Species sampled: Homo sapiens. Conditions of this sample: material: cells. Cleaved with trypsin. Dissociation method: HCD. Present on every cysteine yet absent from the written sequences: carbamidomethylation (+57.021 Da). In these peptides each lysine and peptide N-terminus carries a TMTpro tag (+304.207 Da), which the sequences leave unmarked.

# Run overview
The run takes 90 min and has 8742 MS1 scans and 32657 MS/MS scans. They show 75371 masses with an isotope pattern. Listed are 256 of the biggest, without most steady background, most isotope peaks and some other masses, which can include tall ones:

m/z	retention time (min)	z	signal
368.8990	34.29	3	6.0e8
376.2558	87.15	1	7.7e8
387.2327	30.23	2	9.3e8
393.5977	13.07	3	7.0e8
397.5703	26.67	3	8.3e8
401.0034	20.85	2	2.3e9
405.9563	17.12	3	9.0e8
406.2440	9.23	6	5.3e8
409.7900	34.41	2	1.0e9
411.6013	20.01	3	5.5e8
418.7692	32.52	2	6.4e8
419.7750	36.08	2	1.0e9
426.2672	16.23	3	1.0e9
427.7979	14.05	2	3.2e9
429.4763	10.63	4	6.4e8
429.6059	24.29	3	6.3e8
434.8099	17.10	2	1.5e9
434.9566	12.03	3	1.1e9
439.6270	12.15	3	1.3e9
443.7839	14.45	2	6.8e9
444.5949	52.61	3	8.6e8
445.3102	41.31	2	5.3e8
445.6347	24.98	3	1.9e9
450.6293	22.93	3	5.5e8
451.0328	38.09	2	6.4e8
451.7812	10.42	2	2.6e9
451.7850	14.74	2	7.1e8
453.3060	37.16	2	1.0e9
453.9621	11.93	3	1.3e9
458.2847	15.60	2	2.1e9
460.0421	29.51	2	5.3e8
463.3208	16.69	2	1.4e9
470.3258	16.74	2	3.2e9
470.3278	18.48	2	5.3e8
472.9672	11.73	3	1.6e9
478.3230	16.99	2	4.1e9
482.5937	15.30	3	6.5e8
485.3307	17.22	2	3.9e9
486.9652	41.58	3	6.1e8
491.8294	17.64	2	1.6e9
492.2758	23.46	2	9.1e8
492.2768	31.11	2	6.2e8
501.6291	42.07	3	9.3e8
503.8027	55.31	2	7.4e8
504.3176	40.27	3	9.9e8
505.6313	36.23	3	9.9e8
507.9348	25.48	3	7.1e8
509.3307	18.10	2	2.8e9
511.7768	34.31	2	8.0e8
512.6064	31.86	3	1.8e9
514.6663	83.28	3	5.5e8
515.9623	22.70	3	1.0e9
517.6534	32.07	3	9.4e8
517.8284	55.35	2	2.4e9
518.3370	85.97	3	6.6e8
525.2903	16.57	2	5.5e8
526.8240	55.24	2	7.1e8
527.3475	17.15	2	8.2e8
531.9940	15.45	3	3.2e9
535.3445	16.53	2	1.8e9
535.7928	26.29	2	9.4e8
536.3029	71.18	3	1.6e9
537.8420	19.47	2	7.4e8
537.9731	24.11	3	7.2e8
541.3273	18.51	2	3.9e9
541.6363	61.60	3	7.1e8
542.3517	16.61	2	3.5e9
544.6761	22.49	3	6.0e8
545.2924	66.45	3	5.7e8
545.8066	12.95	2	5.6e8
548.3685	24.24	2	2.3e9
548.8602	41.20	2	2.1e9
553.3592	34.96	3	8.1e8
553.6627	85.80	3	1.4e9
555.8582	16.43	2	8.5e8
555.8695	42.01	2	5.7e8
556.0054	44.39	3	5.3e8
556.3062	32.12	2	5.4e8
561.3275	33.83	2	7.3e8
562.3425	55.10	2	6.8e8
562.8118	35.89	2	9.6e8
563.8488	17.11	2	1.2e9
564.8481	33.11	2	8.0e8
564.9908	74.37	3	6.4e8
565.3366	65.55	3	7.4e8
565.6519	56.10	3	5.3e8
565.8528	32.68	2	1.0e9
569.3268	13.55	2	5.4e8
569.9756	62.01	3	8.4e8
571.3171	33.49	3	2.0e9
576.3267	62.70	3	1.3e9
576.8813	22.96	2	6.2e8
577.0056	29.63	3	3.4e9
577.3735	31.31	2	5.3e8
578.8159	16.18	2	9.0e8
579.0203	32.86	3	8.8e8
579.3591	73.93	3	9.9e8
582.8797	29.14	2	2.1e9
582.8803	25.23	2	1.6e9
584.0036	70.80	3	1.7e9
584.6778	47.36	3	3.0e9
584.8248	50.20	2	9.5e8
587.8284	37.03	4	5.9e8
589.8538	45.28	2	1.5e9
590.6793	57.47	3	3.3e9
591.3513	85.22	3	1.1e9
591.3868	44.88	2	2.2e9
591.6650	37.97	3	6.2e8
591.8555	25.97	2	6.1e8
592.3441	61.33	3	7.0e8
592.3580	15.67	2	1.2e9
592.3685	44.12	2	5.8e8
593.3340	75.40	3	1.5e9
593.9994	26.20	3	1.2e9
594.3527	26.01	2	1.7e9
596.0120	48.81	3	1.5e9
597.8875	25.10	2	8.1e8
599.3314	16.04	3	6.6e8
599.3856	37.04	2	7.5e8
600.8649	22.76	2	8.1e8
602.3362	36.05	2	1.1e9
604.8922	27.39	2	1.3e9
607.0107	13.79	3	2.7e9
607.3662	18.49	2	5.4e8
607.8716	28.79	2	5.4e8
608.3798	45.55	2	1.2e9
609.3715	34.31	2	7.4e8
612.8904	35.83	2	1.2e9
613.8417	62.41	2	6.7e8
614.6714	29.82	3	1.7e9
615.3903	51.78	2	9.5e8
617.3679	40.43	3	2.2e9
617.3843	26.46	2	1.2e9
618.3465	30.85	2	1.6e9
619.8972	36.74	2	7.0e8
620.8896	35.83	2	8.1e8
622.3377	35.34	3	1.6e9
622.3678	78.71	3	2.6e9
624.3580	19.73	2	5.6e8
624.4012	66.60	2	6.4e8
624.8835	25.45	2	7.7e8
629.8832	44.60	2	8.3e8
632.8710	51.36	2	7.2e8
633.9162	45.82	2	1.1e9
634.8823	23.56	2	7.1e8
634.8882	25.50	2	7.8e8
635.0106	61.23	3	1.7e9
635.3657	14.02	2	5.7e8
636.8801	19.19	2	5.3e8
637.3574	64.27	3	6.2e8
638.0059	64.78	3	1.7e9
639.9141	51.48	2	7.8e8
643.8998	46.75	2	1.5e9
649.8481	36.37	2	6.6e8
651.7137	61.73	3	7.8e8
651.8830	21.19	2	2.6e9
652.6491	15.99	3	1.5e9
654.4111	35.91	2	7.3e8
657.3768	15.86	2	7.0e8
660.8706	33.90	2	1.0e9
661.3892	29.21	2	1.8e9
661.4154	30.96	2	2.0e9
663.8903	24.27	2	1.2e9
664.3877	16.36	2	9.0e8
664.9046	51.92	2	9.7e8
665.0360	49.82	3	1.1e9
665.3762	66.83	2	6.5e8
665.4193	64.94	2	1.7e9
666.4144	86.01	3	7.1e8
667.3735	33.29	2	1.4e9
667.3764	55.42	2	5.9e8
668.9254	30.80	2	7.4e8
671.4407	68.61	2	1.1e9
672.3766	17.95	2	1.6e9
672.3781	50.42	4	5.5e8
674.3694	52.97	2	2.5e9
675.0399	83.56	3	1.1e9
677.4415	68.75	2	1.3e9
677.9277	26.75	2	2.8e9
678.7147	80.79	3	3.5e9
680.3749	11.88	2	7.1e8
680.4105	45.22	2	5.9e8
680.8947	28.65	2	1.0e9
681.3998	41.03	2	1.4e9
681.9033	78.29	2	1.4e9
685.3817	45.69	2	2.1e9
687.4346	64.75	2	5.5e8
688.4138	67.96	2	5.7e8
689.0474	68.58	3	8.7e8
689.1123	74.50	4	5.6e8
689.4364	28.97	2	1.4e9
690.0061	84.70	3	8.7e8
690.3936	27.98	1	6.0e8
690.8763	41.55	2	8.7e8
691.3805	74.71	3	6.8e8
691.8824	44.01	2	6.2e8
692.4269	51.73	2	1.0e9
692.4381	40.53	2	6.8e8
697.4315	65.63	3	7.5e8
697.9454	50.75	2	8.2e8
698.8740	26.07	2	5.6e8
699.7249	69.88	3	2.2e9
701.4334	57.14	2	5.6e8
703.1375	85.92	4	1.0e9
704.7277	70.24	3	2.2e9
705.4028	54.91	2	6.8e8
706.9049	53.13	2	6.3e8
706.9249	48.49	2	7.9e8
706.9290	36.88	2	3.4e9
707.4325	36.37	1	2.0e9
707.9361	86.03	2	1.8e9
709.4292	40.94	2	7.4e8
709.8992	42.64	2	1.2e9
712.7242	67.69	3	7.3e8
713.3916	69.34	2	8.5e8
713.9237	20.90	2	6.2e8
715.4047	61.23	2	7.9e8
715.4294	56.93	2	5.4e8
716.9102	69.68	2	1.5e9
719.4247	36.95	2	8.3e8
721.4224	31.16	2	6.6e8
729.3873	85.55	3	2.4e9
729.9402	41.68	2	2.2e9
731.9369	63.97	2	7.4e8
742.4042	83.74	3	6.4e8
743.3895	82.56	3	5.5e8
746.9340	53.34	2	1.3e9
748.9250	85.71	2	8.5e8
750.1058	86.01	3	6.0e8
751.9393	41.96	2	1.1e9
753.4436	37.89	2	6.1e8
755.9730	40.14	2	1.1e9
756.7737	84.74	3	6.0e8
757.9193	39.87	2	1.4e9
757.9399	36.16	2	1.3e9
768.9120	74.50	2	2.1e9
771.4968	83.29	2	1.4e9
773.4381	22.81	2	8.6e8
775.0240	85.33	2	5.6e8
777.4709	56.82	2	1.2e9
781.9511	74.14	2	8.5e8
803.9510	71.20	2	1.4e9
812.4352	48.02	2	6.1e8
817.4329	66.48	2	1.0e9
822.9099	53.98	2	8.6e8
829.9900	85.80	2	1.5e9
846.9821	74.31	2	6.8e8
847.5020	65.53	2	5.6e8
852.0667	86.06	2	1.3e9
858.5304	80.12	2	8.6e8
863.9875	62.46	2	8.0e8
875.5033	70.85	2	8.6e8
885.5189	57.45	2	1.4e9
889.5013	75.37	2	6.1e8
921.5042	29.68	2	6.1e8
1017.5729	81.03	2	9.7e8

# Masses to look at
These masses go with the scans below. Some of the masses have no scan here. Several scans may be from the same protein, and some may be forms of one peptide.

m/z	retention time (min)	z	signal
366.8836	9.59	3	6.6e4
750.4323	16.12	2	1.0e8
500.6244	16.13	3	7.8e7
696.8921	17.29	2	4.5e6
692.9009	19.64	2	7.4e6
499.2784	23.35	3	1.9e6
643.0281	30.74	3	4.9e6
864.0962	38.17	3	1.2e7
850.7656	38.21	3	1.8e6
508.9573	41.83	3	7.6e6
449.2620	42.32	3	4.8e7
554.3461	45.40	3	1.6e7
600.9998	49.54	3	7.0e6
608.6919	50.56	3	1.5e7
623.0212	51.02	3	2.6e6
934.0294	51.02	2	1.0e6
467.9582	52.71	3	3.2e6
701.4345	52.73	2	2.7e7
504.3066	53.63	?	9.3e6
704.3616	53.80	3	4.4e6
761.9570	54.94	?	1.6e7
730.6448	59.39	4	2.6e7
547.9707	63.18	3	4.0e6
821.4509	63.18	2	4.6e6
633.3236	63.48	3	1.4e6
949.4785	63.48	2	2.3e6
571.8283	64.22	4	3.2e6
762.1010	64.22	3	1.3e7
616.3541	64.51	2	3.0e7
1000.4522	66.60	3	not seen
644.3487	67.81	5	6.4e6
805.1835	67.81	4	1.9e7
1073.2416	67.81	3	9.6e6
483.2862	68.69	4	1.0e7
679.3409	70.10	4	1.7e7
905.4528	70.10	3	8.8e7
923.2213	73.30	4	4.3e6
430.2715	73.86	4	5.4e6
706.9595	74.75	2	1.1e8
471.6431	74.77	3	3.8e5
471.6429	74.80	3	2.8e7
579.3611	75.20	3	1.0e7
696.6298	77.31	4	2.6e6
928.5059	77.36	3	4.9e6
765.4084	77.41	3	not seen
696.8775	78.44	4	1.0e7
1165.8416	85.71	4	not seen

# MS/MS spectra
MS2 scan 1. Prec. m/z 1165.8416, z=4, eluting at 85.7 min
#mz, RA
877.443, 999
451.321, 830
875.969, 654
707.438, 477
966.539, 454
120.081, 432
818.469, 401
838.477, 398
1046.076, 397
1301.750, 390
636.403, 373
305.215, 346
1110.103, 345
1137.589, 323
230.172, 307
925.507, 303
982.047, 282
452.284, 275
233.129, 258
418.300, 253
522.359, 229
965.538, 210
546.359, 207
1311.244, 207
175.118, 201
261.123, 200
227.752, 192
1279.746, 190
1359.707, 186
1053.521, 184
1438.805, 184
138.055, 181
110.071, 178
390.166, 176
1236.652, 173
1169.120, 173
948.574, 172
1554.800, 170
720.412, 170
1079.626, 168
Candidate: LQSGQFGDVGFNPYEPAVDFFSGDVMIHPVTNRPADK (strong)
Identified fragments: 110.071 immonium H, 120.081 immonium F, 305.215 tag ion, 390.166 internal PYE, 418.300 b1, 451.321 y1, 546.359 b2, 818.469 b5, 965.538 b6, 1137.589 b8, 1236.652 b9, 1301.750 y9, 1438.805 y10, 1554.800 b12

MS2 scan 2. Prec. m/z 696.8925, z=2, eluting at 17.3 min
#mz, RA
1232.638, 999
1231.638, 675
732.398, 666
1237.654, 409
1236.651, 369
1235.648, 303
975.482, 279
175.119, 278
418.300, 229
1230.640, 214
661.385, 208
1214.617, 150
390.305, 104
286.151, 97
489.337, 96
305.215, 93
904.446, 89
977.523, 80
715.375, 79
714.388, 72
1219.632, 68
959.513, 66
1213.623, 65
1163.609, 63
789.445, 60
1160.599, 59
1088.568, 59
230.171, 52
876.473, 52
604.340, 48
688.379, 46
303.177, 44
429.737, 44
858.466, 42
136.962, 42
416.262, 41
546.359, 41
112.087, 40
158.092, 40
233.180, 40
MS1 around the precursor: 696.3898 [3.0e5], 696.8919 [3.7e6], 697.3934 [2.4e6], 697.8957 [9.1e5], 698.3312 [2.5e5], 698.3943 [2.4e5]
Candidate: IAGDQSTLQR (very strong)
Identified fragments: 112.087 immonium R-NH3, 158.092 y1-NH3, 175.119 y1, 286.151 y2-NH3, 303.177 y2, 305.215 tag ion, 390.305 a1, 416.262 y3, 418.300 b1, 489.337 b2, 546.359 b3, 604.340 y5, 661.385 b4, 688.379 p-NH3++, 714.388 y6-H2O, 715.375 y6-NH3, 732.398 y6, 789.445 b5, 858.466 b6-H2O, 876.473 b6, 904.446 y8, 959.513 b7-H2O, 975.482 y9, 977.523 b7

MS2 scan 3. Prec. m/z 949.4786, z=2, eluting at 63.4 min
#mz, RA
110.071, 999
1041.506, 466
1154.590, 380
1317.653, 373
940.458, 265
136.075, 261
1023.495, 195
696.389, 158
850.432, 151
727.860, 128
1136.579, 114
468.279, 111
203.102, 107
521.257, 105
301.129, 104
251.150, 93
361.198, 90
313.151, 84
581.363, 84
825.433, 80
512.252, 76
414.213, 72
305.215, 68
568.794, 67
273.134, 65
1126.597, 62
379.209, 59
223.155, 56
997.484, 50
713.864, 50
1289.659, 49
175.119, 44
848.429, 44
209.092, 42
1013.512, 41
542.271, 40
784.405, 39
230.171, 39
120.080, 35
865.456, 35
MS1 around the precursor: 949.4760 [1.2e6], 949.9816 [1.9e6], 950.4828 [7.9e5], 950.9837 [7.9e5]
Candidate: YLDEDTIYHLQPS (very strong)
Identified fragments: 110.071 immonium H, 136.075 immonium Y, 203.102 y2, 223.155 internal HL-CO, 251.150 internal HL, 273.134 internal YH-CO, 301.129 internal YH, 305.215 tag ion, 313.151 y3-H2O, 379.209 internal HLQ, 414.213 internal IYH, 468.279 b1, 542.271 internal YHLQ, 581.363 b2, 696.389 b3, 727.860 b9++, 784.405 b10++, 825.433 b4, 848.429 b11++, 940.458 b5, 1013.512 a6, 1023.495 b6-H2O, 1041.506 b6, 1126.597 a7, 1136.579 b7-H2O, 1154.590 b7, 1289.659 a8, 1317.653 b8

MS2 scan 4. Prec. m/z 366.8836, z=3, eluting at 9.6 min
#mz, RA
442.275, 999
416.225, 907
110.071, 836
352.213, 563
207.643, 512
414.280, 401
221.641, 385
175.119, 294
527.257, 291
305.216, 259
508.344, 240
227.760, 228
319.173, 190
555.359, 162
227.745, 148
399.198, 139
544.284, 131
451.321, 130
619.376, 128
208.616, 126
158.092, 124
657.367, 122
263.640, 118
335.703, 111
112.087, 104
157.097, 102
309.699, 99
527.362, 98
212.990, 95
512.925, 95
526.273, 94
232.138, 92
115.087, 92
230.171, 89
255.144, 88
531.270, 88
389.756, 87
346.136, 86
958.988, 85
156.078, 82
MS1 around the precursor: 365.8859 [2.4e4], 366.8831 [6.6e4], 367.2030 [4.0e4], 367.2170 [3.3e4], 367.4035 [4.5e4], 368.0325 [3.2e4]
Candidate: HLQPSGR (very strong)
Identified fragments: 110.071 immonium H, 112.087 immonium R-NH3, 158.092 y1-NH3, 175.119 y1, 208.616 y4++, 221.641 b1++, 232.138 y2, 263.640 y5-H2O++, 305.216 tag ion, 319.173 y3, 399.198 y4-NH3, 414.280 a1, 416.225 y4, 442.275 b1, 526.273 y5-H2O, 527.257 y5-NH3, 527.362 a2, 544.284 y5, 555.359 b2, 657.367 y6

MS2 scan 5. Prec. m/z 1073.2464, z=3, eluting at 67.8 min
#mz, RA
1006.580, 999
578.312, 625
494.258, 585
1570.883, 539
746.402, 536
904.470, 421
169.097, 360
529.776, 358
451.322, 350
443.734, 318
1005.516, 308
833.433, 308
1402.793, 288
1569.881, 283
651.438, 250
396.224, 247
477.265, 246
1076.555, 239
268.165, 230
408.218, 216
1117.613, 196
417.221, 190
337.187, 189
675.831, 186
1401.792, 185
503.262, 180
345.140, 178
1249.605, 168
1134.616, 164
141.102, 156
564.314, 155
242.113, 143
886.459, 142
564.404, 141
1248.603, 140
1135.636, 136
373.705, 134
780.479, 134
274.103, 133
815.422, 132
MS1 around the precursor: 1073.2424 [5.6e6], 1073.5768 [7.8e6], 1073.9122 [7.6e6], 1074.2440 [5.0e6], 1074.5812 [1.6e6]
Candidate: GDTPASATAGDTLSVPAPAVQPEESLK (very strong)
Identified fragments: 141.102 internal PA-CO, 169.097 internal PA, 268.165 internal VPA, 274.103 internal GDT, 337.187 internal PAPA, 345.140 internal TAGD, 396.224 internal PAVQ, 451.322 y1, 477.265 b2, 564.314 internal PAPAVQ, 564.404 y2, 578.312 b3, 651.438 y3, 746.402 b5, 780.479 y4, 815.422 b6-H2O, 833.433 b6, 886.459 b7-H2O, 904.470 b7, 1005.516 b8, 1006.580 y6, 1076.555 b9, 1117.613 y7-NH3, 1248.603 b11, 1249.605 b11 M+1, 1401.792 y10, 1402.793 y10 M+1, 1569.881 y12

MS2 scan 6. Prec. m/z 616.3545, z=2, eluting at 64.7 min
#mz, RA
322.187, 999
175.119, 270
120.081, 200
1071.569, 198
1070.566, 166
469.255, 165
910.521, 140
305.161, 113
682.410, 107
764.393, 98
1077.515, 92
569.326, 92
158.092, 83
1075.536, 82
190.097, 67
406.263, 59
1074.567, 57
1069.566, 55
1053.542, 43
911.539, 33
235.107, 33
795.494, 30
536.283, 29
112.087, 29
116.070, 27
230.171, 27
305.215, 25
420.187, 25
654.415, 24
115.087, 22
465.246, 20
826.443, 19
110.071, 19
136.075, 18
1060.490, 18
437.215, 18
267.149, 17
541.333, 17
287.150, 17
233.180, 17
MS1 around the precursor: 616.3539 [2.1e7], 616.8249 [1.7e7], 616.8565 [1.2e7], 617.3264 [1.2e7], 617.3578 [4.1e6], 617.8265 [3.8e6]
Candidate: TYLLDFR (very strong)
Identified fragments: 112.087 immonium R-NH3, 120.081 immonium F, 136.075 immonium Y, 158.092 y1-NH3, 175.119 y1, 305.161 y2-NH3, 305.215 tag ion, 322.187 y2, 406.263 b1, 420.187 y3-NH3, 437.215 y3, 541.333 a2, 569.326 b2, 654.415 a3, 682.410 b3, 795.494 b4, 826.443 y6, 910.521 b5

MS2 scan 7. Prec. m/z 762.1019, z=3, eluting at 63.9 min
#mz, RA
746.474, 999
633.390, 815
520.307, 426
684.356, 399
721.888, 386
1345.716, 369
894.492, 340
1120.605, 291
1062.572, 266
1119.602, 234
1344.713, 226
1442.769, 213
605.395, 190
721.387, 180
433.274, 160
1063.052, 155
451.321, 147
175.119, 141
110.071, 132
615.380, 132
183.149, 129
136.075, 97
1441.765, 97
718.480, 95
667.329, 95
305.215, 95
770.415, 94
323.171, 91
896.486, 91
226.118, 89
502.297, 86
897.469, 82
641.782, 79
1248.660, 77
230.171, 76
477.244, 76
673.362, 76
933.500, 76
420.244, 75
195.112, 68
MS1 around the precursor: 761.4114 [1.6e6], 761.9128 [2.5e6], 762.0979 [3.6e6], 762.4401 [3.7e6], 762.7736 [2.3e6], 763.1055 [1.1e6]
Candidate: QSILPPPQGPAPIPFQHR (very strong)
Identified fragments: 110.071 immonium H, 175.119 y1, 195.112 internal PP, 226.118 internal PQ, 305.215 tag ion, 323.171 internal PPQ, 433.274 b1, 477.244 internal PPPQG, 502.297 b2-H2O, 520.307 b2, 605.395 a3, 615.380 b3-H2O, 633.390 b3, 667.329 y5-NH3, 684.356 y5, 718.480 a4, 721.387 y13++, 746.474 b4, 894.492 y7, 1062.572 y9, 1119.602 y10, 1120.605 y10 M+1, 1344.713 y12, 1345.716 y12 M+1, 1441.765 y13

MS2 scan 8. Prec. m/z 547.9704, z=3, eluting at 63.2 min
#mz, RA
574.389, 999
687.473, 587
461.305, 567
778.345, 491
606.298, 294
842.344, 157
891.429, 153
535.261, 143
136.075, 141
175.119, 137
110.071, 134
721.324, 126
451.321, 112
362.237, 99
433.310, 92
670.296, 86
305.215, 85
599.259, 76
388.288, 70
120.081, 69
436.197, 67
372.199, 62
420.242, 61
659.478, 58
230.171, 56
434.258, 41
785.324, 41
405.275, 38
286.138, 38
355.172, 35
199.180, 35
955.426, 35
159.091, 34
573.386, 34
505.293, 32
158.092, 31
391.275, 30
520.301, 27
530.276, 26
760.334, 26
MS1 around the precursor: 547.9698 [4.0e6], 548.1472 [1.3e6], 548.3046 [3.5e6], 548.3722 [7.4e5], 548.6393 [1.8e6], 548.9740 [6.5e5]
Candidate: GVLLLGDAYNM(ox)R (very strong)
Identified fragments: 136.075 immonium Y, 158.092 y1-NH3, 175.119 y1, 286.138 internal LGD, 305.215 tag ion, 362.237 b1, 372.199 y3-CH4SO, 433.310 a2, 436.197 y3, 461.305 b2, 535.261 y4-CH4SO, 574.389 b3, 599.259 y4, 606.298 y5-CH4SO, 659.478 a4, 670.296 y5, 687.473 b4, 721.324 y6-CH4SO, 778.345 y7-CH4SO, 785.324 y6, 842.344 y7, 891.429 y8-CH4SO, 955.426 y8

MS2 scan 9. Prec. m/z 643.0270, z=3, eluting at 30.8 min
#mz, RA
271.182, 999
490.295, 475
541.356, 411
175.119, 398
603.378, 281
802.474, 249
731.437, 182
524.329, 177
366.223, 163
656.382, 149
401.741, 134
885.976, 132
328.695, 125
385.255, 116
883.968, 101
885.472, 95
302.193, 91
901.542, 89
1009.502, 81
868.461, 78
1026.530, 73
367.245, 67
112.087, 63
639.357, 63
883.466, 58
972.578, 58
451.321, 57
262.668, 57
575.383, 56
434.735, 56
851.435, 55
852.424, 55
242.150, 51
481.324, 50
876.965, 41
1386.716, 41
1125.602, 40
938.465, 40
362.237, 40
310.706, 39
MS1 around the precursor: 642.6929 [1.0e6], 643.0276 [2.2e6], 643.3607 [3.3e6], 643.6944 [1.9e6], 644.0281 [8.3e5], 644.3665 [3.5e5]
Candidate: GQIQAVASPDDPIRR (very strong)
Identified fragments: 112.087 immonium R-NH3, 175.119 y1, 242.150 internal QI, 262.668 y4-NH3++, 271.182 y4++, 328.695 y5++, 362.237 b1, 367.245 internal PIR, 434.735 y7++, 490.295 b2, 524.329 y4-NH3, 541.356 y4, 575.383 a3, 603.378 b3, 639.357 y5-NH3, 656.382 y5, 731.437 b4, 802.474 b5, 851.435 y7-NH3, 868.461 y7, 901.542 b6, 938.465 y8-NH3, 972.578 b7, 1009.502 y9-NH3, 1026.530 y9, 1125.602 y10, 1386.716 b11

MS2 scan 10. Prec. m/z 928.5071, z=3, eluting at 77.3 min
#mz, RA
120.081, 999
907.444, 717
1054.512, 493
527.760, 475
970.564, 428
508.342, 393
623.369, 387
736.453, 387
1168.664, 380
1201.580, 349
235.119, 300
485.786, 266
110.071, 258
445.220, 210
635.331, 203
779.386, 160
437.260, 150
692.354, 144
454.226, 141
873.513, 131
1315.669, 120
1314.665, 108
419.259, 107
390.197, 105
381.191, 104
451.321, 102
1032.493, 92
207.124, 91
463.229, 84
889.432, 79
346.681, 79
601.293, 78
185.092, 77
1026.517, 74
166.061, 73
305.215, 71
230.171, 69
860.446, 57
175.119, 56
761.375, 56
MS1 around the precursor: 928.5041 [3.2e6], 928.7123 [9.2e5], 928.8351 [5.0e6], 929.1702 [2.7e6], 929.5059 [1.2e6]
Candidate: NTN(deam)GSQFFITTVPTPHLDGK (strong)
Identified fragments: 110.071 immonium H, 120.081 immonium F, 207.124 internal PH-CO, 235.119 internal PH, 305.215 tag ion, 419.259 b1, 437.260 y5++, 451.321 y1, 463.229 internal PHLD, 485.786 y6++, 508.342 y2, 623.369 y3, 635.331 b3, 692.354 b4, 736.453 y4, 761.375 b5-H2O, 779.386 b5, 873.513 y5, 889.432 b6-H2O, 907.444 b6, 970.564 y6, 1026.517 a7, 1054.512 b7, 1168.664 y8, 1201.580 b8, 1314.665 b9, 1315.669 b9 M+1

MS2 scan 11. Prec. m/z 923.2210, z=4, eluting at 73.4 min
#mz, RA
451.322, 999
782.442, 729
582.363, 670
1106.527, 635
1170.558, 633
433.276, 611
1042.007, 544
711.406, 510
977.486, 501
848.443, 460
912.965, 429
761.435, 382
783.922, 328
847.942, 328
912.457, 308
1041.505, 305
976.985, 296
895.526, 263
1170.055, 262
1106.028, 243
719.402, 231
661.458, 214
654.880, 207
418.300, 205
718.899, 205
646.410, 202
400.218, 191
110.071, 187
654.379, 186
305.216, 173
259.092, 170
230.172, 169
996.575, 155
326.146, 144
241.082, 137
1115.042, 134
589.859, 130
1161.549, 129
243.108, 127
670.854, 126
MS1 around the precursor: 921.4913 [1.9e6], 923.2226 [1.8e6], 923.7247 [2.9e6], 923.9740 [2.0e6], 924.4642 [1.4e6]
Candidate: QPSKEEEEEEEEEQLNQTLAEMK (very strong)
Identified fragments: 241.082 internal EE-H2O, 243.108 internal NQ, 259.092 internal EE, 305.216 tag ion, 433.276 b1, 451.322 y1, 582.363 y2, 589.859 b5++, 654.379 b6++, 654.880 b6++ M+1, 711.406 y3, 718.899 b7++, 719.402 b7++ M+1, 782.442 y4, 847.942 b9++, 848.443 b9++ M+1, 895.526 y5, 912.457 b10++, 912.965 b10++ M+1, 976.985 b11++, 977.486 b11++ M+1, 996.575 y6, 1041.505 b12++, 1042.007 b12++ M+1, 1106.028 b13++, 1161.549 b14-NH3++, 1170.055 b14++, 1170.558 b14++ M+1

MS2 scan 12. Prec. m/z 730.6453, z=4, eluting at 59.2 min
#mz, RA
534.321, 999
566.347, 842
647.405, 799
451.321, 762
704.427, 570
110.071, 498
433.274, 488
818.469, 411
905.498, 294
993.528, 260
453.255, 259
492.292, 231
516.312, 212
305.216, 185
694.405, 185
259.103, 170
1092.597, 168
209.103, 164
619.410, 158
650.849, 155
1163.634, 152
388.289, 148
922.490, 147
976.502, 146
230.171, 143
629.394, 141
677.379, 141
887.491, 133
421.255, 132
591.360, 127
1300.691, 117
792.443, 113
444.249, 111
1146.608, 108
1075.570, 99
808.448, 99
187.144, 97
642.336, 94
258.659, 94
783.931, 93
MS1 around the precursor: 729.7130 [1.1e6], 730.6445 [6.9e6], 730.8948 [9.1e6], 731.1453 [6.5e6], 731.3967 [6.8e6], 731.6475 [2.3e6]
Candidate: QTIGNSCGTIGLIHAVANNQDK (very strong)
Identified fragments: 110.071 immonium H, 209.103 internal HA, 259.103 internal GNS, 305.216 tag ion, 421.255 internal GLIH, 433.274 b1, 451.321 y1, 516.312 b2-H2O, 534.321 b2, 566.347 y2, 619.410 a3, 629.394 b3-H2O, 642.336 y9-NH3++, 647.405 b3, 650.849 y9++, 677.379 y3-NH3, 694.405 y3, 704.427 b4, 783.931 y12-NH3++, 792.443 y12++, 808.448 y4, 818.469 b5, 887.491 b6-H2O, 905.498 b6, 922.490 y5, 976.502 y6-NH3, 993.528 y6, 1075.570 y7-NH3, 1092.597 y7, 1146.608 y8-NH3, 1163.634 y8, 1300.691 y9

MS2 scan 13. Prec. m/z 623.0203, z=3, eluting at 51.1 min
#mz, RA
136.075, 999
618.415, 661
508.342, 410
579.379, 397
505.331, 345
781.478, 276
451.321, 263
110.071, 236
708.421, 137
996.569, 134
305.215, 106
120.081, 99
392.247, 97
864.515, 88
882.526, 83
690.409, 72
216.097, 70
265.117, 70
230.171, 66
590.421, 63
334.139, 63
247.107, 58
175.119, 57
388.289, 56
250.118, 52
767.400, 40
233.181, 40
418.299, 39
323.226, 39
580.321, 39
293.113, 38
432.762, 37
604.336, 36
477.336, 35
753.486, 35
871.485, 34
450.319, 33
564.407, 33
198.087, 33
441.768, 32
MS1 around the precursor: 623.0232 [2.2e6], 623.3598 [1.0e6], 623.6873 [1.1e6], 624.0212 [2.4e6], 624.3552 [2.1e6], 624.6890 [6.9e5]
Candidate: SLIYTNYEAGK (very strong)
Identified fragments: 136.075 immonium Y, 198.087 internal TN-H2O, 216.097 internal TN, 247.107 internal YT-H2O, 265.117 internal YT, 293.113 internal YE, 305.215 tag ion, 392.247 b1, 451.321 y1, 477.336 a2, 505.331 b2, 508.342 y2, 579.379 y3, 590.421 a3, 618.415 b3, 690.409 y4-H2O, 708.421 y4, 753.486 a4, 781.478 b4, 864.515 b5-H2O, 871.485 y5, 882.526 b5, 996.569 b6

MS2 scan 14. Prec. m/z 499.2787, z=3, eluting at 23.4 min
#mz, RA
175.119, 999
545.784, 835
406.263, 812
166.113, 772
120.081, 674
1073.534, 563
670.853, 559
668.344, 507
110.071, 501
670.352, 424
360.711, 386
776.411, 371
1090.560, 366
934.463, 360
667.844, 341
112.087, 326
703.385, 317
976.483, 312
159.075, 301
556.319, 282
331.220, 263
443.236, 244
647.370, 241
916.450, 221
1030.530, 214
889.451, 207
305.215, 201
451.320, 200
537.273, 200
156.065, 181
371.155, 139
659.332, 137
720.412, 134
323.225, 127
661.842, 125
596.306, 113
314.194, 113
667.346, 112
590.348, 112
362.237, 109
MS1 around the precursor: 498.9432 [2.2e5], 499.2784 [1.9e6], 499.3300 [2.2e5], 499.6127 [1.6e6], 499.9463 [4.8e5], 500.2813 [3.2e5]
Candidate: TPSGEFLERR (very strong)
Identified fragments: 112.087 immonium R-NH3, 120.081 immonium F, 166.113 y2++, 175.119 y1, 305.215 tag ion, 314.194 y2-NH3, 331.220 y2, 360.711 y5++, 371.155 internal PSGE, 406.263 b1, 443.236 y3-NH3, 537.273 y9-NH3++, 545.784 y9++, 556.319 y4-NH3, 590.348 b3, 647.370 b4, 703.385 y5-NH3, 720.412 y5, 776.411 b5, 889.451 y7-NH3, 976.483 y8-NH3, 1073.534 y9-NH3, 1090.560 y9

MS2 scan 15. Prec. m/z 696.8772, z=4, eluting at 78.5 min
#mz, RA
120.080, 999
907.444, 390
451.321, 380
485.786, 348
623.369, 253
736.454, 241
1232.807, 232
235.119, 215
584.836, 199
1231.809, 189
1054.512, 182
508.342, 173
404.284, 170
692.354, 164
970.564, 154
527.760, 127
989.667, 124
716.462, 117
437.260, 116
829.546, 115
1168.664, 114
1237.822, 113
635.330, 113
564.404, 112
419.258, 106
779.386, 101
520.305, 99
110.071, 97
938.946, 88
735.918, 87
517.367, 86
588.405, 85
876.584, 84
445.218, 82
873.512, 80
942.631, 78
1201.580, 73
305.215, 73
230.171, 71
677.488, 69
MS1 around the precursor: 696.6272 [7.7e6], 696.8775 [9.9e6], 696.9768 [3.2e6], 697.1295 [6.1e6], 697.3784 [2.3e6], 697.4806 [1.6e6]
Candidate: NTN(deam)GSQFFITTVPTPHLDGK isolated at M+1 (strong)
Identified fragments: 110.071 immonium H, 120.080 immonium F, 235.119 internal PH, 305.215 tag ion, 419.258 b1, 437.260 y5++, 451.321 y1, 485.786 y6++, 508.342 y2, 520.305 b2, 584.836 y8++, 623.369 y3, 635.330 b3, 692.354 b4, 736.454 y4, 779.386 b5, 873.512 y5, 907.444 b6, 970.564 y6, 1054.512 b7, 1168.664 y8, 1201.580 b8

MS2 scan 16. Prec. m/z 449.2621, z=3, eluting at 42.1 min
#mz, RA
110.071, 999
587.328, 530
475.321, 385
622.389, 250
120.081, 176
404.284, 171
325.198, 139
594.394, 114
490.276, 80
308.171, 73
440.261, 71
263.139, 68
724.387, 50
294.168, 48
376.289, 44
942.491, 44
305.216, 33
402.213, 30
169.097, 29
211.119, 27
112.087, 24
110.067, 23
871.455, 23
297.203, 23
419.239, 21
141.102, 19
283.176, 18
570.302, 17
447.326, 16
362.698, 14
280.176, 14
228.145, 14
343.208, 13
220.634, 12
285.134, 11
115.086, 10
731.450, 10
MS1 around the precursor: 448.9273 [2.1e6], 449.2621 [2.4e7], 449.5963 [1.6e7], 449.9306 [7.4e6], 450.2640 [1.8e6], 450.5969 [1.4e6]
Candidate: VAFHPARPF (very strong)
Identified fragments: 110.071 immonium H, 112.087 immonium R-NH3, 120.081 immonium F, 141.102 internal PA-CO, 169.097 internal PA, 228.145 internal AR, 263.139 y2, 285.134 internal FH, 294.168 y5++, 305.216 tag ion, 325.198 internal PAR, 362.698 y6++, 376.289 a1, 402.213 y3-NH3, 404.284 b1, 419.239 y3, 447.326 a2, 475.321 b2, 490.276 y4, 570.302 y5-NH3, 587.328 y5, 594.394 a3, 622.389 b3, 724.387 y6, 871.455 y7, 942.491 y8

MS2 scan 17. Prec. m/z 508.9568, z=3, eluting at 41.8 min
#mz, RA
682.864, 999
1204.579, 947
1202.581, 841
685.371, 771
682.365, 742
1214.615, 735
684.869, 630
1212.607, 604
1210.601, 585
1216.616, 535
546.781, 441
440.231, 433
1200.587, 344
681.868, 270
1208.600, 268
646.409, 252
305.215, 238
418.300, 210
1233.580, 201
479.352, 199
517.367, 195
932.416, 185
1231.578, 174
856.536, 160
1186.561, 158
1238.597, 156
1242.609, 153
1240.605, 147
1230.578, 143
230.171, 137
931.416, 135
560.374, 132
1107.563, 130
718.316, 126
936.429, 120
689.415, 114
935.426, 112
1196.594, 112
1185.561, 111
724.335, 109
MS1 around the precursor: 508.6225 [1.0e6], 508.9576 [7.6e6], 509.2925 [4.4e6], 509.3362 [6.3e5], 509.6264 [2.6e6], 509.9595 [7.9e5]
Candidate: unidentified

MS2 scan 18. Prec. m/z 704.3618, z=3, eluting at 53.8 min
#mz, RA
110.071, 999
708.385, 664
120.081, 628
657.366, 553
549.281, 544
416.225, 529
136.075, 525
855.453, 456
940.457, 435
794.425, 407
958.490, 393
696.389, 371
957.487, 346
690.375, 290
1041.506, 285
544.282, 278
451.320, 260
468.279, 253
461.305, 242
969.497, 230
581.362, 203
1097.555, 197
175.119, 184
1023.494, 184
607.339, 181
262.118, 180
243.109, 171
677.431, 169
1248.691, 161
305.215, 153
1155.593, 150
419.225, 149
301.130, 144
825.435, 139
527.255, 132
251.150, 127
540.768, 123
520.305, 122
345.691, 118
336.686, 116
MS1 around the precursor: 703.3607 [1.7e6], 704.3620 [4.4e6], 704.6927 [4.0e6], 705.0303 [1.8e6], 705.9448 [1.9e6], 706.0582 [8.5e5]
Compared with scan 3, the neutral mass is about 213.12 Da heavier. The peaks in common include scan 3's b1, b2, b3, b4, b5 and b6. Shifted by that mass: scan 3's y2 to 416.225 (y4 here).
Candidate: YLDEDTIYHLQPSGR (very strong)
Identified fragments: 110.071 immonium H, 136.075 immonium Y, 175.119 y1, 251.150 internal HL, 301.130 internal YH, 305.215 tag ion, 416.225 y4, 468.279 b1, 527.255 y5-NH3, 544.282 y5, 581.362 b2, 657.366 y6, 696.389 b3, 794.425 y7, 825.435 b4, 940.457 b5, 957.487 y8, 958.490 y8 M+1, 1023.494 b6-H2O, 1041.506 b6

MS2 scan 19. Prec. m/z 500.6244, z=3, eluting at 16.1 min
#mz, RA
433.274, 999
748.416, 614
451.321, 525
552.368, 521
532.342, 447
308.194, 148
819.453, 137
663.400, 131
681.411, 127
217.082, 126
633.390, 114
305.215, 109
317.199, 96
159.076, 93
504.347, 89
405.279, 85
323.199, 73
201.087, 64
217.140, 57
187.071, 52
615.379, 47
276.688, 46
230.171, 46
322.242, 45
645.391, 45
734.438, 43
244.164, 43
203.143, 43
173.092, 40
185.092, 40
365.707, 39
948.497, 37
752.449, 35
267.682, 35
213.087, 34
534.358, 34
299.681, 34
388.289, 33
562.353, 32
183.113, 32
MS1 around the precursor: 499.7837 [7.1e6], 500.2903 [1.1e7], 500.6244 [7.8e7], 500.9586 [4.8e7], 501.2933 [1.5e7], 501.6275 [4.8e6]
Candidate: QVTDAETK (very strong)
Identified fragments: 159.076 internal DA-CO, 173.092 internal AE-CO, 187.071 internal DA, 201.087 internal AE, 217.082 internal TD, 267.682 y2-H2O++, 276.688 y2++, 305.215 tag ion, 405.279 a1, 433.274 b1, 451.321 y1, 504.347 a2, 532.342 b2, 534.358 y2-H2O, 552.368 y2, 615.379 b3-H2O, 633.390 b3, 663.400 y3-H2O, 681.411 y3, 734.438 y4-H2O, 748.416 b4, 752.449 y4, 819.453 b5, 948.497 b6

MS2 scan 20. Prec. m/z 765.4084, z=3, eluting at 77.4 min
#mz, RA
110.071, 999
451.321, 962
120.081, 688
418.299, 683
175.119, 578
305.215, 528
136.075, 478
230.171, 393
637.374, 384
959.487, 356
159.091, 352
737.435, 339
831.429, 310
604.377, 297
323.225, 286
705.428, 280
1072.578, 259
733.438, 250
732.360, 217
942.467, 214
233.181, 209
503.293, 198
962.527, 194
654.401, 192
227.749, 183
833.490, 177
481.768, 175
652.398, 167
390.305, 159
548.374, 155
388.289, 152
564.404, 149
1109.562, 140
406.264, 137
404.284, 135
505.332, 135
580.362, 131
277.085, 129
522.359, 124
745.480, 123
Candidate: IWTQEM(ox)LLQVNDQSLR (very strong)
Identified fragments: 159.091 immonium W, 175.119 y1, 305.215 tag ion, 390.305 a1, 418.299 b1, 503.293 y4, 604.377 b2, 705.428 b3, 732.360 y6, 831.429 y7, 833.490 b4, 942.467 y8-NH3, 959.487 y8, 962.527 b5, 1072.578 y9, 1109.562 b6

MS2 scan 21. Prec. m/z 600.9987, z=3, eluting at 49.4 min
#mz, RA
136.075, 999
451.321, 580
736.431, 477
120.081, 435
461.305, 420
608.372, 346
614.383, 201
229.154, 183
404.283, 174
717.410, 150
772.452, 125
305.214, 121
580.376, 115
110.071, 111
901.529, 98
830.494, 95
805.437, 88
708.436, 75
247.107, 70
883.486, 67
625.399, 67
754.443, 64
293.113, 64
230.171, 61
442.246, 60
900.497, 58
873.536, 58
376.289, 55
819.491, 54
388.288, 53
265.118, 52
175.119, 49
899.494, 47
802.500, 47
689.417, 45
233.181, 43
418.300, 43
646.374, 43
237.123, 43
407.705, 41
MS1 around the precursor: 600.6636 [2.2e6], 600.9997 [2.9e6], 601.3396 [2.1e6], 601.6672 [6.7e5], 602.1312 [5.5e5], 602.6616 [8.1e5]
Candidate: no confident match

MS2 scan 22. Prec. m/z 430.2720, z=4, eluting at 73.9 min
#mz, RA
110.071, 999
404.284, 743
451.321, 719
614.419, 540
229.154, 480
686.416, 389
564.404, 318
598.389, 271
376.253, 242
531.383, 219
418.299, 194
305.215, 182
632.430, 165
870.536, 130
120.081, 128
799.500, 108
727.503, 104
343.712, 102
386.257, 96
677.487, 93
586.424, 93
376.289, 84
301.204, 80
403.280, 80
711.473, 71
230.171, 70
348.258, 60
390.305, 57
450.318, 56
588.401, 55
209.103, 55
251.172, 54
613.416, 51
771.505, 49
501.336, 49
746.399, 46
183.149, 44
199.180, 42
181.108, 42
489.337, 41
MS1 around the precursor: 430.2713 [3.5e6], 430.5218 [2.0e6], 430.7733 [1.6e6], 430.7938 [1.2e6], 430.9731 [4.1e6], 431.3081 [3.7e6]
Candidate: ALT(-h2o)GGIAHLFK (strong)
Identified fragments: 110.071 immonium H, 120.081 immonium F, 181.108 internal AH-CO, 209.103 internal AH, 305.215 tag ion, 348.258 a1, 376.253 b1, 451.321 y1, 489.337 b2, 598.389 y2, 686.416 b5, 711.473 y3, 771.505 a6, 799.500 b6, 870.536 b7

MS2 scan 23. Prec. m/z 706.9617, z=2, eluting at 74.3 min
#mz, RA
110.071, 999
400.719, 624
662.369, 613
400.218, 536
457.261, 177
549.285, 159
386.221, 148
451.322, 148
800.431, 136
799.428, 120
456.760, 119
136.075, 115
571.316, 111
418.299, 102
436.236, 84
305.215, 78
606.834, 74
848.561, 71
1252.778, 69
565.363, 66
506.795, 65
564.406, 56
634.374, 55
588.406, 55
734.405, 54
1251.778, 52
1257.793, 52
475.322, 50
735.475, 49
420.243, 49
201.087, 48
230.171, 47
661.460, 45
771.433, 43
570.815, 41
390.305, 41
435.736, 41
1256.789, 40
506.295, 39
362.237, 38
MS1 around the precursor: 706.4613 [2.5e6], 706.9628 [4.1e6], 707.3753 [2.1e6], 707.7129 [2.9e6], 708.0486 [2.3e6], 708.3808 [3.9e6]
Candidate: GILFLNK (strong); or GLLFINK (very weak)
The I/L forms fit the peaks equally well.
Identified fragments (best match): 305.215 tag ion, 362.237 b1, 451.322 y1, 475.322 b2, 565.363 y2, 588.406 b3, 735.475 b4, 848.561 b5

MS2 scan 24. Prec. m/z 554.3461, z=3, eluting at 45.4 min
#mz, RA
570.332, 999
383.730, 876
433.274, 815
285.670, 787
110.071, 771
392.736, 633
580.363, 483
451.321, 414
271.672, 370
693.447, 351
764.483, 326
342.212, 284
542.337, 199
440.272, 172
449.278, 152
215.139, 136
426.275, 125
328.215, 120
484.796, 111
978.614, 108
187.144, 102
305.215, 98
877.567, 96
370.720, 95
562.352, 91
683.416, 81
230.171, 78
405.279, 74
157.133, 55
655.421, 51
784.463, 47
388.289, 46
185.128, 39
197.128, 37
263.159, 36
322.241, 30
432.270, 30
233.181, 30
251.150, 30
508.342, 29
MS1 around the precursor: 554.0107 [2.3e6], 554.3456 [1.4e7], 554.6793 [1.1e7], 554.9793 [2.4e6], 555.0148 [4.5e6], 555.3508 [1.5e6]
Candidate: QHITLALEK (very strong)
Identified fragments: 110.071 immonium H, 157.133 internal LA-CO, 185.128 internal LA, 187.144 internal IT-CO, 197.128 internal IT-H2O, 215.139 internal IT, 251.150 internal HI, 285.670 b2++, 305.215 tag ion, 342.212 b3++, 383.730 b4-H2O++, 392.736 b4++, 405.279 a1, 433.274 b1, 440.272 b5-H2O++, 449.278 b5++, 451.321 y1, 484.796 b6++, 542.337 a2, 562.352 y2-H2O, 570.332 b2, 580.363 y2, 655.421 a3, 683.416 b3, 693.447 y3, 764.483 y4, 784.463 b4, 877.567 y5, 978.614 y6

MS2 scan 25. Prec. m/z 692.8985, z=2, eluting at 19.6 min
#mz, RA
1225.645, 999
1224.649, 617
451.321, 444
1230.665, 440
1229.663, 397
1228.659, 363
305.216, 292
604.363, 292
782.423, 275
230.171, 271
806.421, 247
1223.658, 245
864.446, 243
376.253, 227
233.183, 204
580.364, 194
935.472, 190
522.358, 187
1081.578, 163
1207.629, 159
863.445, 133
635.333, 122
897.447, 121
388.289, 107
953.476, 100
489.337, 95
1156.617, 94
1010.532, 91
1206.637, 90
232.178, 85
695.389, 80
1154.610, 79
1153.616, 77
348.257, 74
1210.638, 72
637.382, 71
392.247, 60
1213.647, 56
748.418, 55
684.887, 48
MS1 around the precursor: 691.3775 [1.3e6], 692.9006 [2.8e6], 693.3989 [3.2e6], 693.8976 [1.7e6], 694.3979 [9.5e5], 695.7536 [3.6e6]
Candidate: SNELDAK (strong)
Identified fragments: 305.216 tag ion, 392.247 b1, 451.321 y1, 522.358 y2, 635.333 b3, 637.382 y3, 748.418 b4, 863.445 b5

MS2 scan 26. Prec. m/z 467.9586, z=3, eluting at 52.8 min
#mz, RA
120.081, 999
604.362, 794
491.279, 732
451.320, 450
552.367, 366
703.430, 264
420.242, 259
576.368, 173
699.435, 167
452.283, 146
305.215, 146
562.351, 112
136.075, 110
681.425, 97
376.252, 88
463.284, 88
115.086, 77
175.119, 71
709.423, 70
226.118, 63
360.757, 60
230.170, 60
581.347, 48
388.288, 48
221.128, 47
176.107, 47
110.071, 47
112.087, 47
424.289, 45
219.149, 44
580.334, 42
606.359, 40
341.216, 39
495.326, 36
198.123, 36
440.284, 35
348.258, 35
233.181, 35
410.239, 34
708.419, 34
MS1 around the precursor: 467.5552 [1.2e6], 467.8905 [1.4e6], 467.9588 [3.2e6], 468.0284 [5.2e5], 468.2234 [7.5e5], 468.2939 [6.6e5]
Candidate: DAIVFTK (strong); or DALVFTK (very weak)
The I/L forms fit the peaks equally well.
Identified fragments (best match): 120.081 immonium F, 305.215 tag ion, 341.216 y3-H2O++, 420.242 b1, 451.320 y1, 463.284 a2, 491.279 b2, 552.367 y2, 576.368 a3, 604.362 b3, 681.425 y3-H2O, 699.435 y3, 703.430 b4

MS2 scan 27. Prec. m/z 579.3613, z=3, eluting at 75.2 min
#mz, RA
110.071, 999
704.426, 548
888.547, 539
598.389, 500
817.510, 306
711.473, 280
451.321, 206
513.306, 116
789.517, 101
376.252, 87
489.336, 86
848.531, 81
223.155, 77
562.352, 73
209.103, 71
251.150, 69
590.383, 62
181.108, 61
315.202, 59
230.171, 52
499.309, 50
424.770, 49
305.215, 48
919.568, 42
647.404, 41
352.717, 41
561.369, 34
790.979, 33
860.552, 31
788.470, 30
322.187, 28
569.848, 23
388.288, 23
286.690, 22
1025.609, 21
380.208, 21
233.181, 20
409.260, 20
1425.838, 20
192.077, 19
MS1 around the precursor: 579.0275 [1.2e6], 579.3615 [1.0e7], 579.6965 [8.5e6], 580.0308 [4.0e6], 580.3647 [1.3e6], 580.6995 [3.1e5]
Relative to scan 22, this peptide measures about 18.00 Da heavier. The peaks in common include scan 22's b1, b2, y1, y2 and y3. Moved by the same mass: that scan's b5 to 704.426, b6 to 817.510, b7 to 888.547.
Candidate: ALTGGIAHLFK (very strong)
Identified fragments: 110.071 immonium H, 181.108 internal AH-CO, 209.103 internal AH, 223.155 internal HL-CO, 251.150 internal HL, 305.215 tag ion, 322.187 internal IAH, 376.252 b1, 424.770 y4++, 451.321 y1, 489.336 b2, 513.306 b8++, 569.848 b9++, 590.383 b3, 598.389 y2, 647.404 b4, 704.426 b5, 711.473 y3, 789.517 a6, 817.510 b6, 848.531 y4, 860.552 a7, 888.547 b7, 919.568 y5, 1025.609 b8

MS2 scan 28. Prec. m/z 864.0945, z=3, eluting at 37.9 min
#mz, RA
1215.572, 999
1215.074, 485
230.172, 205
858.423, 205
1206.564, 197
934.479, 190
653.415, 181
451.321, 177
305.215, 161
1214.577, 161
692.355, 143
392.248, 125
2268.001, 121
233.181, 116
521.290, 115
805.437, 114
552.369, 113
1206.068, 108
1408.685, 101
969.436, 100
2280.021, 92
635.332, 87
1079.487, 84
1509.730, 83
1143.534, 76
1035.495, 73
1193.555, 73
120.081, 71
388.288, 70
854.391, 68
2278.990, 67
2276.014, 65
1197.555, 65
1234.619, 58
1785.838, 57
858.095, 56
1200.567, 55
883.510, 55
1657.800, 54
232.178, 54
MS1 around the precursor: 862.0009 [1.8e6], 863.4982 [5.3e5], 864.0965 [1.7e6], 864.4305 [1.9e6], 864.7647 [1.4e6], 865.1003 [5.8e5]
Candidate: SENGLEFTSSGSANTETTK, carrying a sodium ion in place of a proton (+21.982 Da) at an undetermined site (strong)
Identified fragments: 120.081 immonium F, 305.215 tag ion, 392.248 b1, 451.321 y1, 521.290 b2, 552.369 y2, 635.332 b3, 653.415 y3, 692.355 b4, 805.437 b5, 858.095 p-H2O+++, 858.423 p-NH3+++, 934.479 b6, 1035.495 y17++, 1234.619 y9, 1408.685 y11, 1509.730 y12, 1785.838 y14

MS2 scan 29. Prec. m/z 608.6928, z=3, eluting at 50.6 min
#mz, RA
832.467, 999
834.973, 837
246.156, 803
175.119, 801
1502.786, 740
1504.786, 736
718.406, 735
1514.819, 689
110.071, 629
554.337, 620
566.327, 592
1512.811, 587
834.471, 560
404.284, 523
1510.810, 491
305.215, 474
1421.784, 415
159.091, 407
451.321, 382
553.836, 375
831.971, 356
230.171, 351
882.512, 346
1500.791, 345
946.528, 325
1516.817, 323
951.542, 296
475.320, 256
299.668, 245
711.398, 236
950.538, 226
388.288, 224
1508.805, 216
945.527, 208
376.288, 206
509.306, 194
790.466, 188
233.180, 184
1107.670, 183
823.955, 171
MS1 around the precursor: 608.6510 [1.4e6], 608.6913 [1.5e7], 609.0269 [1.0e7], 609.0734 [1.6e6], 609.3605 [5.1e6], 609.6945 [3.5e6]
Candidate: VAQDWLKEAR (very strong)
Identified fragments: 159.091 immonium W, 175.119 y1, 246.156 y2, 305.215 tag ion, 376.288 a1, 404.284 b1, 475.320 b2, 553.836 y6++, 718.406 b4

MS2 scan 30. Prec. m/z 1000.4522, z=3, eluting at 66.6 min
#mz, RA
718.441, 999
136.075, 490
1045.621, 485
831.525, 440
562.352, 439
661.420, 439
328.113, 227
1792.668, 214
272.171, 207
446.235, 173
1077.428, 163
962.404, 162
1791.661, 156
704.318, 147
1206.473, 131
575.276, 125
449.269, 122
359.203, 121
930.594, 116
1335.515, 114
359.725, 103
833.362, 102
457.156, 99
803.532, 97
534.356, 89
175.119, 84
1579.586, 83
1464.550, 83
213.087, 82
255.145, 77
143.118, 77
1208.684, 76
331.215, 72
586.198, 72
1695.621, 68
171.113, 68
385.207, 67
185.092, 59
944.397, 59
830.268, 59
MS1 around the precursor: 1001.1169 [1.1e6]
Candidate: GSLVGLVDYPDDEEEDEEEESSPR (very strong)
Identified fragments: 136.075 immonium Y, 143.118 internal GL-CO, 171.113 internal GL, 175.119 y1, 185.092 internal SP, 213.087 internal PD, 255.145 y2-NH3, 272.171 y2, 328.113 internal PDD, 359.203 y3, 385.207 internal GLVD, 446.235 y4, 449.269 b2, 457.156 internal PDDE, 534.356 a3, 562.352 b3, 575.276 y5, 586.198 internal PDDEE, 661.420 b4, 704.318 y6, 718.441 b5, 803.532 a6, 831.525 b6, 833.362 y7, 930.594 b7, 944.397 y8-H2O, 962.404 y8, 1045.621 b8, 1077.428 y9, 1206.473 y10, 1208.684 b9, 1335.515 y11, 1464.550 y12, 1579.586 y13, 1791.661 y15, 1792.668 y15 M+1

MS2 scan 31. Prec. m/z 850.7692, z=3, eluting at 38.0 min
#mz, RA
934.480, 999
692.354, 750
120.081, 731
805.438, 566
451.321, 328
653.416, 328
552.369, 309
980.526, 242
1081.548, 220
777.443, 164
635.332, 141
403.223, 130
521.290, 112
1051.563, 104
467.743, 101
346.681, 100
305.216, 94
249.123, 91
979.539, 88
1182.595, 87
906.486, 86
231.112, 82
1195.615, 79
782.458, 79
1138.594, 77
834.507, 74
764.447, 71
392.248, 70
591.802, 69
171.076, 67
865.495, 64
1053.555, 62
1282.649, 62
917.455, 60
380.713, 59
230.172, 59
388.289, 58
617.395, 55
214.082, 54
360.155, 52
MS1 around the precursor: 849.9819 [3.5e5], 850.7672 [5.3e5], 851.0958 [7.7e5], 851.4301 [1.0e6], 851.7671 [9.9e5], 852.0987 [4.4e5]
Relative to scan 28, the neutral mass is about 39.98 Da lighter. The peaks in common include that scan's b2, b3, b4, b5, b6, y1, y2 and y3.
Candidate: SENGLEFTSSGSANT(-h2o)ETTK (weak); or SENGLEFTS(-h2o)SGSANTETTK (very weak); or SENGLEFTSS(-h2o)GSANTETTK (very weak); or SENGLEFTSSGS(-h2o)ANTETTK (very weak)
The doubt is over which residue is modified.
Identified fragments (best match): 120.081 immonium F, 231.112 internal FT-H2O, 249.123 internal FT, 305.216 tag ion, 392.248 b1, 451.321 y1, 521.290 b2, 552.369 y2, 635.332 b3, 653.416 y3, 692.354 b4, 764.447 y4-H2O, 777.443 a5, 782.458 y4, 805.438 b5, 865.495 y5, 906.486 a6, 917.455 b6-NH3, 934.480 b6, 979.539 y6, 1053.555 a7, 1081.548 b7, 1182.595 b8

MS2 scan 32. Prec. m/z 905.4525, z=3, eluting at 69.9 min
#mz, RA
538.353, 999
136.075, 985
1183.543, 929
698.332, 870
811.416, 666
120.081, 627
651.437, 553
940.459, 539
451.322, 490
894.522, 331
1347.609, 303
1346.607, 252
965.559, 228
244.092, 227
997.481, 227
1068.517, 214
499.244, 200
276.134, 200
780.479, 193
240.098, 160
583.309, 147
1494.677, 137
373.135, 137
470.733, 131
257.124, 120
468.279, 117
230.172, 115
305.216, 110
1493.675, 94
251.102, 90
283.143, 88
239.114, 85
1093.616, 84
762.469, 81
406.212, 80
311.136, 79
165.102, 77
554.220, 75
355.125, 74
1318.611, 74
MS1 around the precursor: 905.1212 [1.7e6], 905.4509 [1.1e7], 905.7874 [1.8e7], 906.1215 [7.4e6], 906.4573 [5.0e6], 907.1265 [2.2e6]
Candidate: YDDIEGAN(deam)YFQQANELSK (very strong)
Identified fragments: 120.081 immonium F, 136.075 immonium Y, 244.092 internal NE, 257.124 internal QQ, 276.134 internal FQ, 305.216 tag ion, 373.135 internal EGAN(deam), 451.322 y1, 468.279 b1, 538.353 y2, 583.309 b2, 651.437 y3, 698.332 b3, 762.469 y4-H2O, 780.479 y4, 811.416 b4, 894.522 y5, 940.459 b5, 965.559 y6, 997.481 b6, 1068.517 b7, 1093.616 y7, 1183.543 b8, 1318.611 a9, 1346.607 b9, 1347.609 b9 M+1, 1493.675 b10, 1494.677 b10 M+1

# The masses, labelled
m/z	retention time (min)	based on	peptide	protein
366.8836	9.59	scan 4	HLQPSGR	MAT2A (or a close relative)
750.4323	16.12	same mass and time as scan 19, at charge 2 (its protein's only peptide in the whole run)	QVTDAETK	BUB3 (rests on one peptide)
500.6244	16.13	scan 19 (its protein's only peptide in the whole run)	QVTDAETK	BUB3 (rests on one peptide)
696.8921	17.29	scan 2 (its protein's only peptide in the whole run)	IAGDQSTLQR	SMPDL3B (rests on one peptide)
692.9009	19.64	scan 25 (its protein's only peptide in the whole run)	SNELDAK	CCDC186 (rests on one peptide)
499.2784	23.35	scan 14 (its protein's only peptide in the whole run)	TPSGEFLERR	FAF1 (rests on one peptide)
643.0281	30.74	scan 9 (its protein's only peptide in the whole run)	GQIQAVASPDDPIRR	TCP11L1 (rests on one peptide)
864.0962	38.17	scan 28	SENGLEFTSSGSANTETTK, carrying a sodium ion in place of a proton (+21.982 Da) at an undetermined site	VDAC1
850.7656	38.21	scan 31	SENGLEFTSSGSANT(-h2o)ETTK (site uncertain)	VDAC1
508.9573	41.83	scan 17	not assigned	-
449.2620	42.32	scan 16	VAFHPARPF	BOP1
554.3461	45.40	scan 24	QHITLALEK	IMMT
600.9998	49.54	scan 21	not assigned	-
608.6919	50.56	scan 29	VAQDWLKEAR	IMMT
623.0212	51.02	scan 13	SLIYTNYEAGK	GSTP1
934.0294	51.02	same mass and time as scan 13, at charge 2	SLIYTNYEAGK	GSTP1
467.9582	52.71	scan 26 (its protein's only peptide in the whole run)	DAIVFTK	MORC3 (or a close relative) (rests on one peptide)
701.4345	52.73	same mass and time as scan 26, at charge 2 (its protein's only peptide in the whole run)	DAIVFTK	MORC3 (or a close relative) (rests on one peptide)
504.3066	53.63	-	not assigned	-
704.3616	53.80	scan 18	YLDEDTIYHLQPSGR	MAT2A
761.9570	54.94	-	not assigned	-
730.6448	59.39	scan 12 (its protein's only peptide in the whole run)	QTIGNSCGTIGLIHAVANNQDK	UCHL1 (rests on one peptide)
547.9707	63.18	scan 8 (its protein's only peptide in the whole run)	GVLLLGDAYNM(ox)R	SQLE (rests on one peptide)
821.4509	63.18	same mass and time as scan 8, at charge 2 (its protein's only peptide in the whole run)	GVLLLGDAYNM(ox)R	SQLE (rests on one peptide)
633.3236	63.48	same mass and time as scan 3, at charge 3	YLDEDTIYHLQPS	MAT2A
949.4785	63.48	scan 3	YLDEDTIYHLQPS	MAT2A
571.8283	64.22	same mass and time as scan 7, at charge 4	QSILPPPQGPAPIPFQHR	EPS8L2
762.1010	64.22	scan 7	QSILPPPQGPAPIPFQHR	EPS8L2
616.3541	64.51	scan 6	TYLLDFR	PRKAA1
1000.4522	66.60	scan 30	GSLVGLVDYPDDEEEDEEEESSPR	PPP4R3B
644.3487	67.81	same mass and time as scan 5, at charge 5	GDTPASATAGDTLSVPAPAVQPEESLK	a variant or close relative of IMMT
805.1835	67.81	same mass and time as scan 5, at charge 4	GDTPASATAGDTLSVPAPAVQPEESLK	a variant or close relative of IMMT
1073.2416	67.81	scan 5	GDTPASATAGDTLSVPAPAVQPEESLK	a variant or close relative of IMMT
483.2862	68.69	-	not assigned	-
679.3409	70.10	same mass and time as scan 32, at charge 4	YDDIEGAN(deam)YFQQANELSK	NDUFS1
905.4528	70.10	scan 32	YDDIEGAN(deam)YFQQANELSK	NDUFS1
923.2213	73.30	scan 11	QPSKEEEEEEEEEQLNQTLAEMK	FTSJ3
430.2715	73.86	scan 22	ALT(-h2o)GGIAHLFK	DLD
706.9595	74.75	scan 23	GILFLNK	PPP4R3B (or a close relative)
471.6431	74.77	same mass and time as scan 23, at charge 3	GILFLNK	PPP4R3B (or a close relative)
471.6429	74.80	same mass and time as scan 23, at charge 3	GILFLNK	PPP4R3B (or a close relative)
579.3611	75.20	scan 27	ALTGGIAHLFK	DLD
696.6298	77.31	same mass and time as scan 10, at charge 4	NTN(deam)GSQFFITTVPTPHLDGK	PPID
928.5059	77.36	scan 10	NTN(deam)GSQFFITTVPTPHLDGK	PPID
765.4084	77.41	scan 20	IWTQEM(ox)LLQVNDQSLR	EPS8L2
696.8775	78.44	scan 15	NTN(deam)GSQFFITTVPTPHLDGK isolated at M+1	PPID
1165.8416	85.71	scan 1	LQSGQFGDVGFNPYEPAVDFFSGDVMIHPVTNRPADK	BOP1

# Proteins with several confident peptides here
- Scans 1 and 16: 2 peptides of Ribosome biogenesis protein BOP1 (BOP1, Q14137). These scans cover residues 207-243 and 585-593 of its 746 residues.
- Scans 3, 4 and 18: 3 peptides of S-adenosylmethionine synthase isoform type-2 (MAT2A, P31153). These scans cover residues 235-249 of its 395 residues. 1 of the peptides could also come from a close relative.
- Scans 5, 24 and 29: 3 peptides of MICOS complex subunit MIC60 (IMMT, Q16891) or of its close relatives.
- Scans 7 and 20: 2 peptides of Epidermal growth factor receptor kinase substrate 8-like protein 2 (EPS8L2, Q9H6S3). These scans cover residues 87-102 and 196-213 of its 715 residues.
- Scans 23 and 30: 2 peptides of Serine/threonine-protein phosphatase 4 regulatory subunit 3B (PPP4R3B, Q5MIZ7). These scans cover residues 200-206 and 819-842 of its 849 residues. 1 of the peptides could also come from a close relative.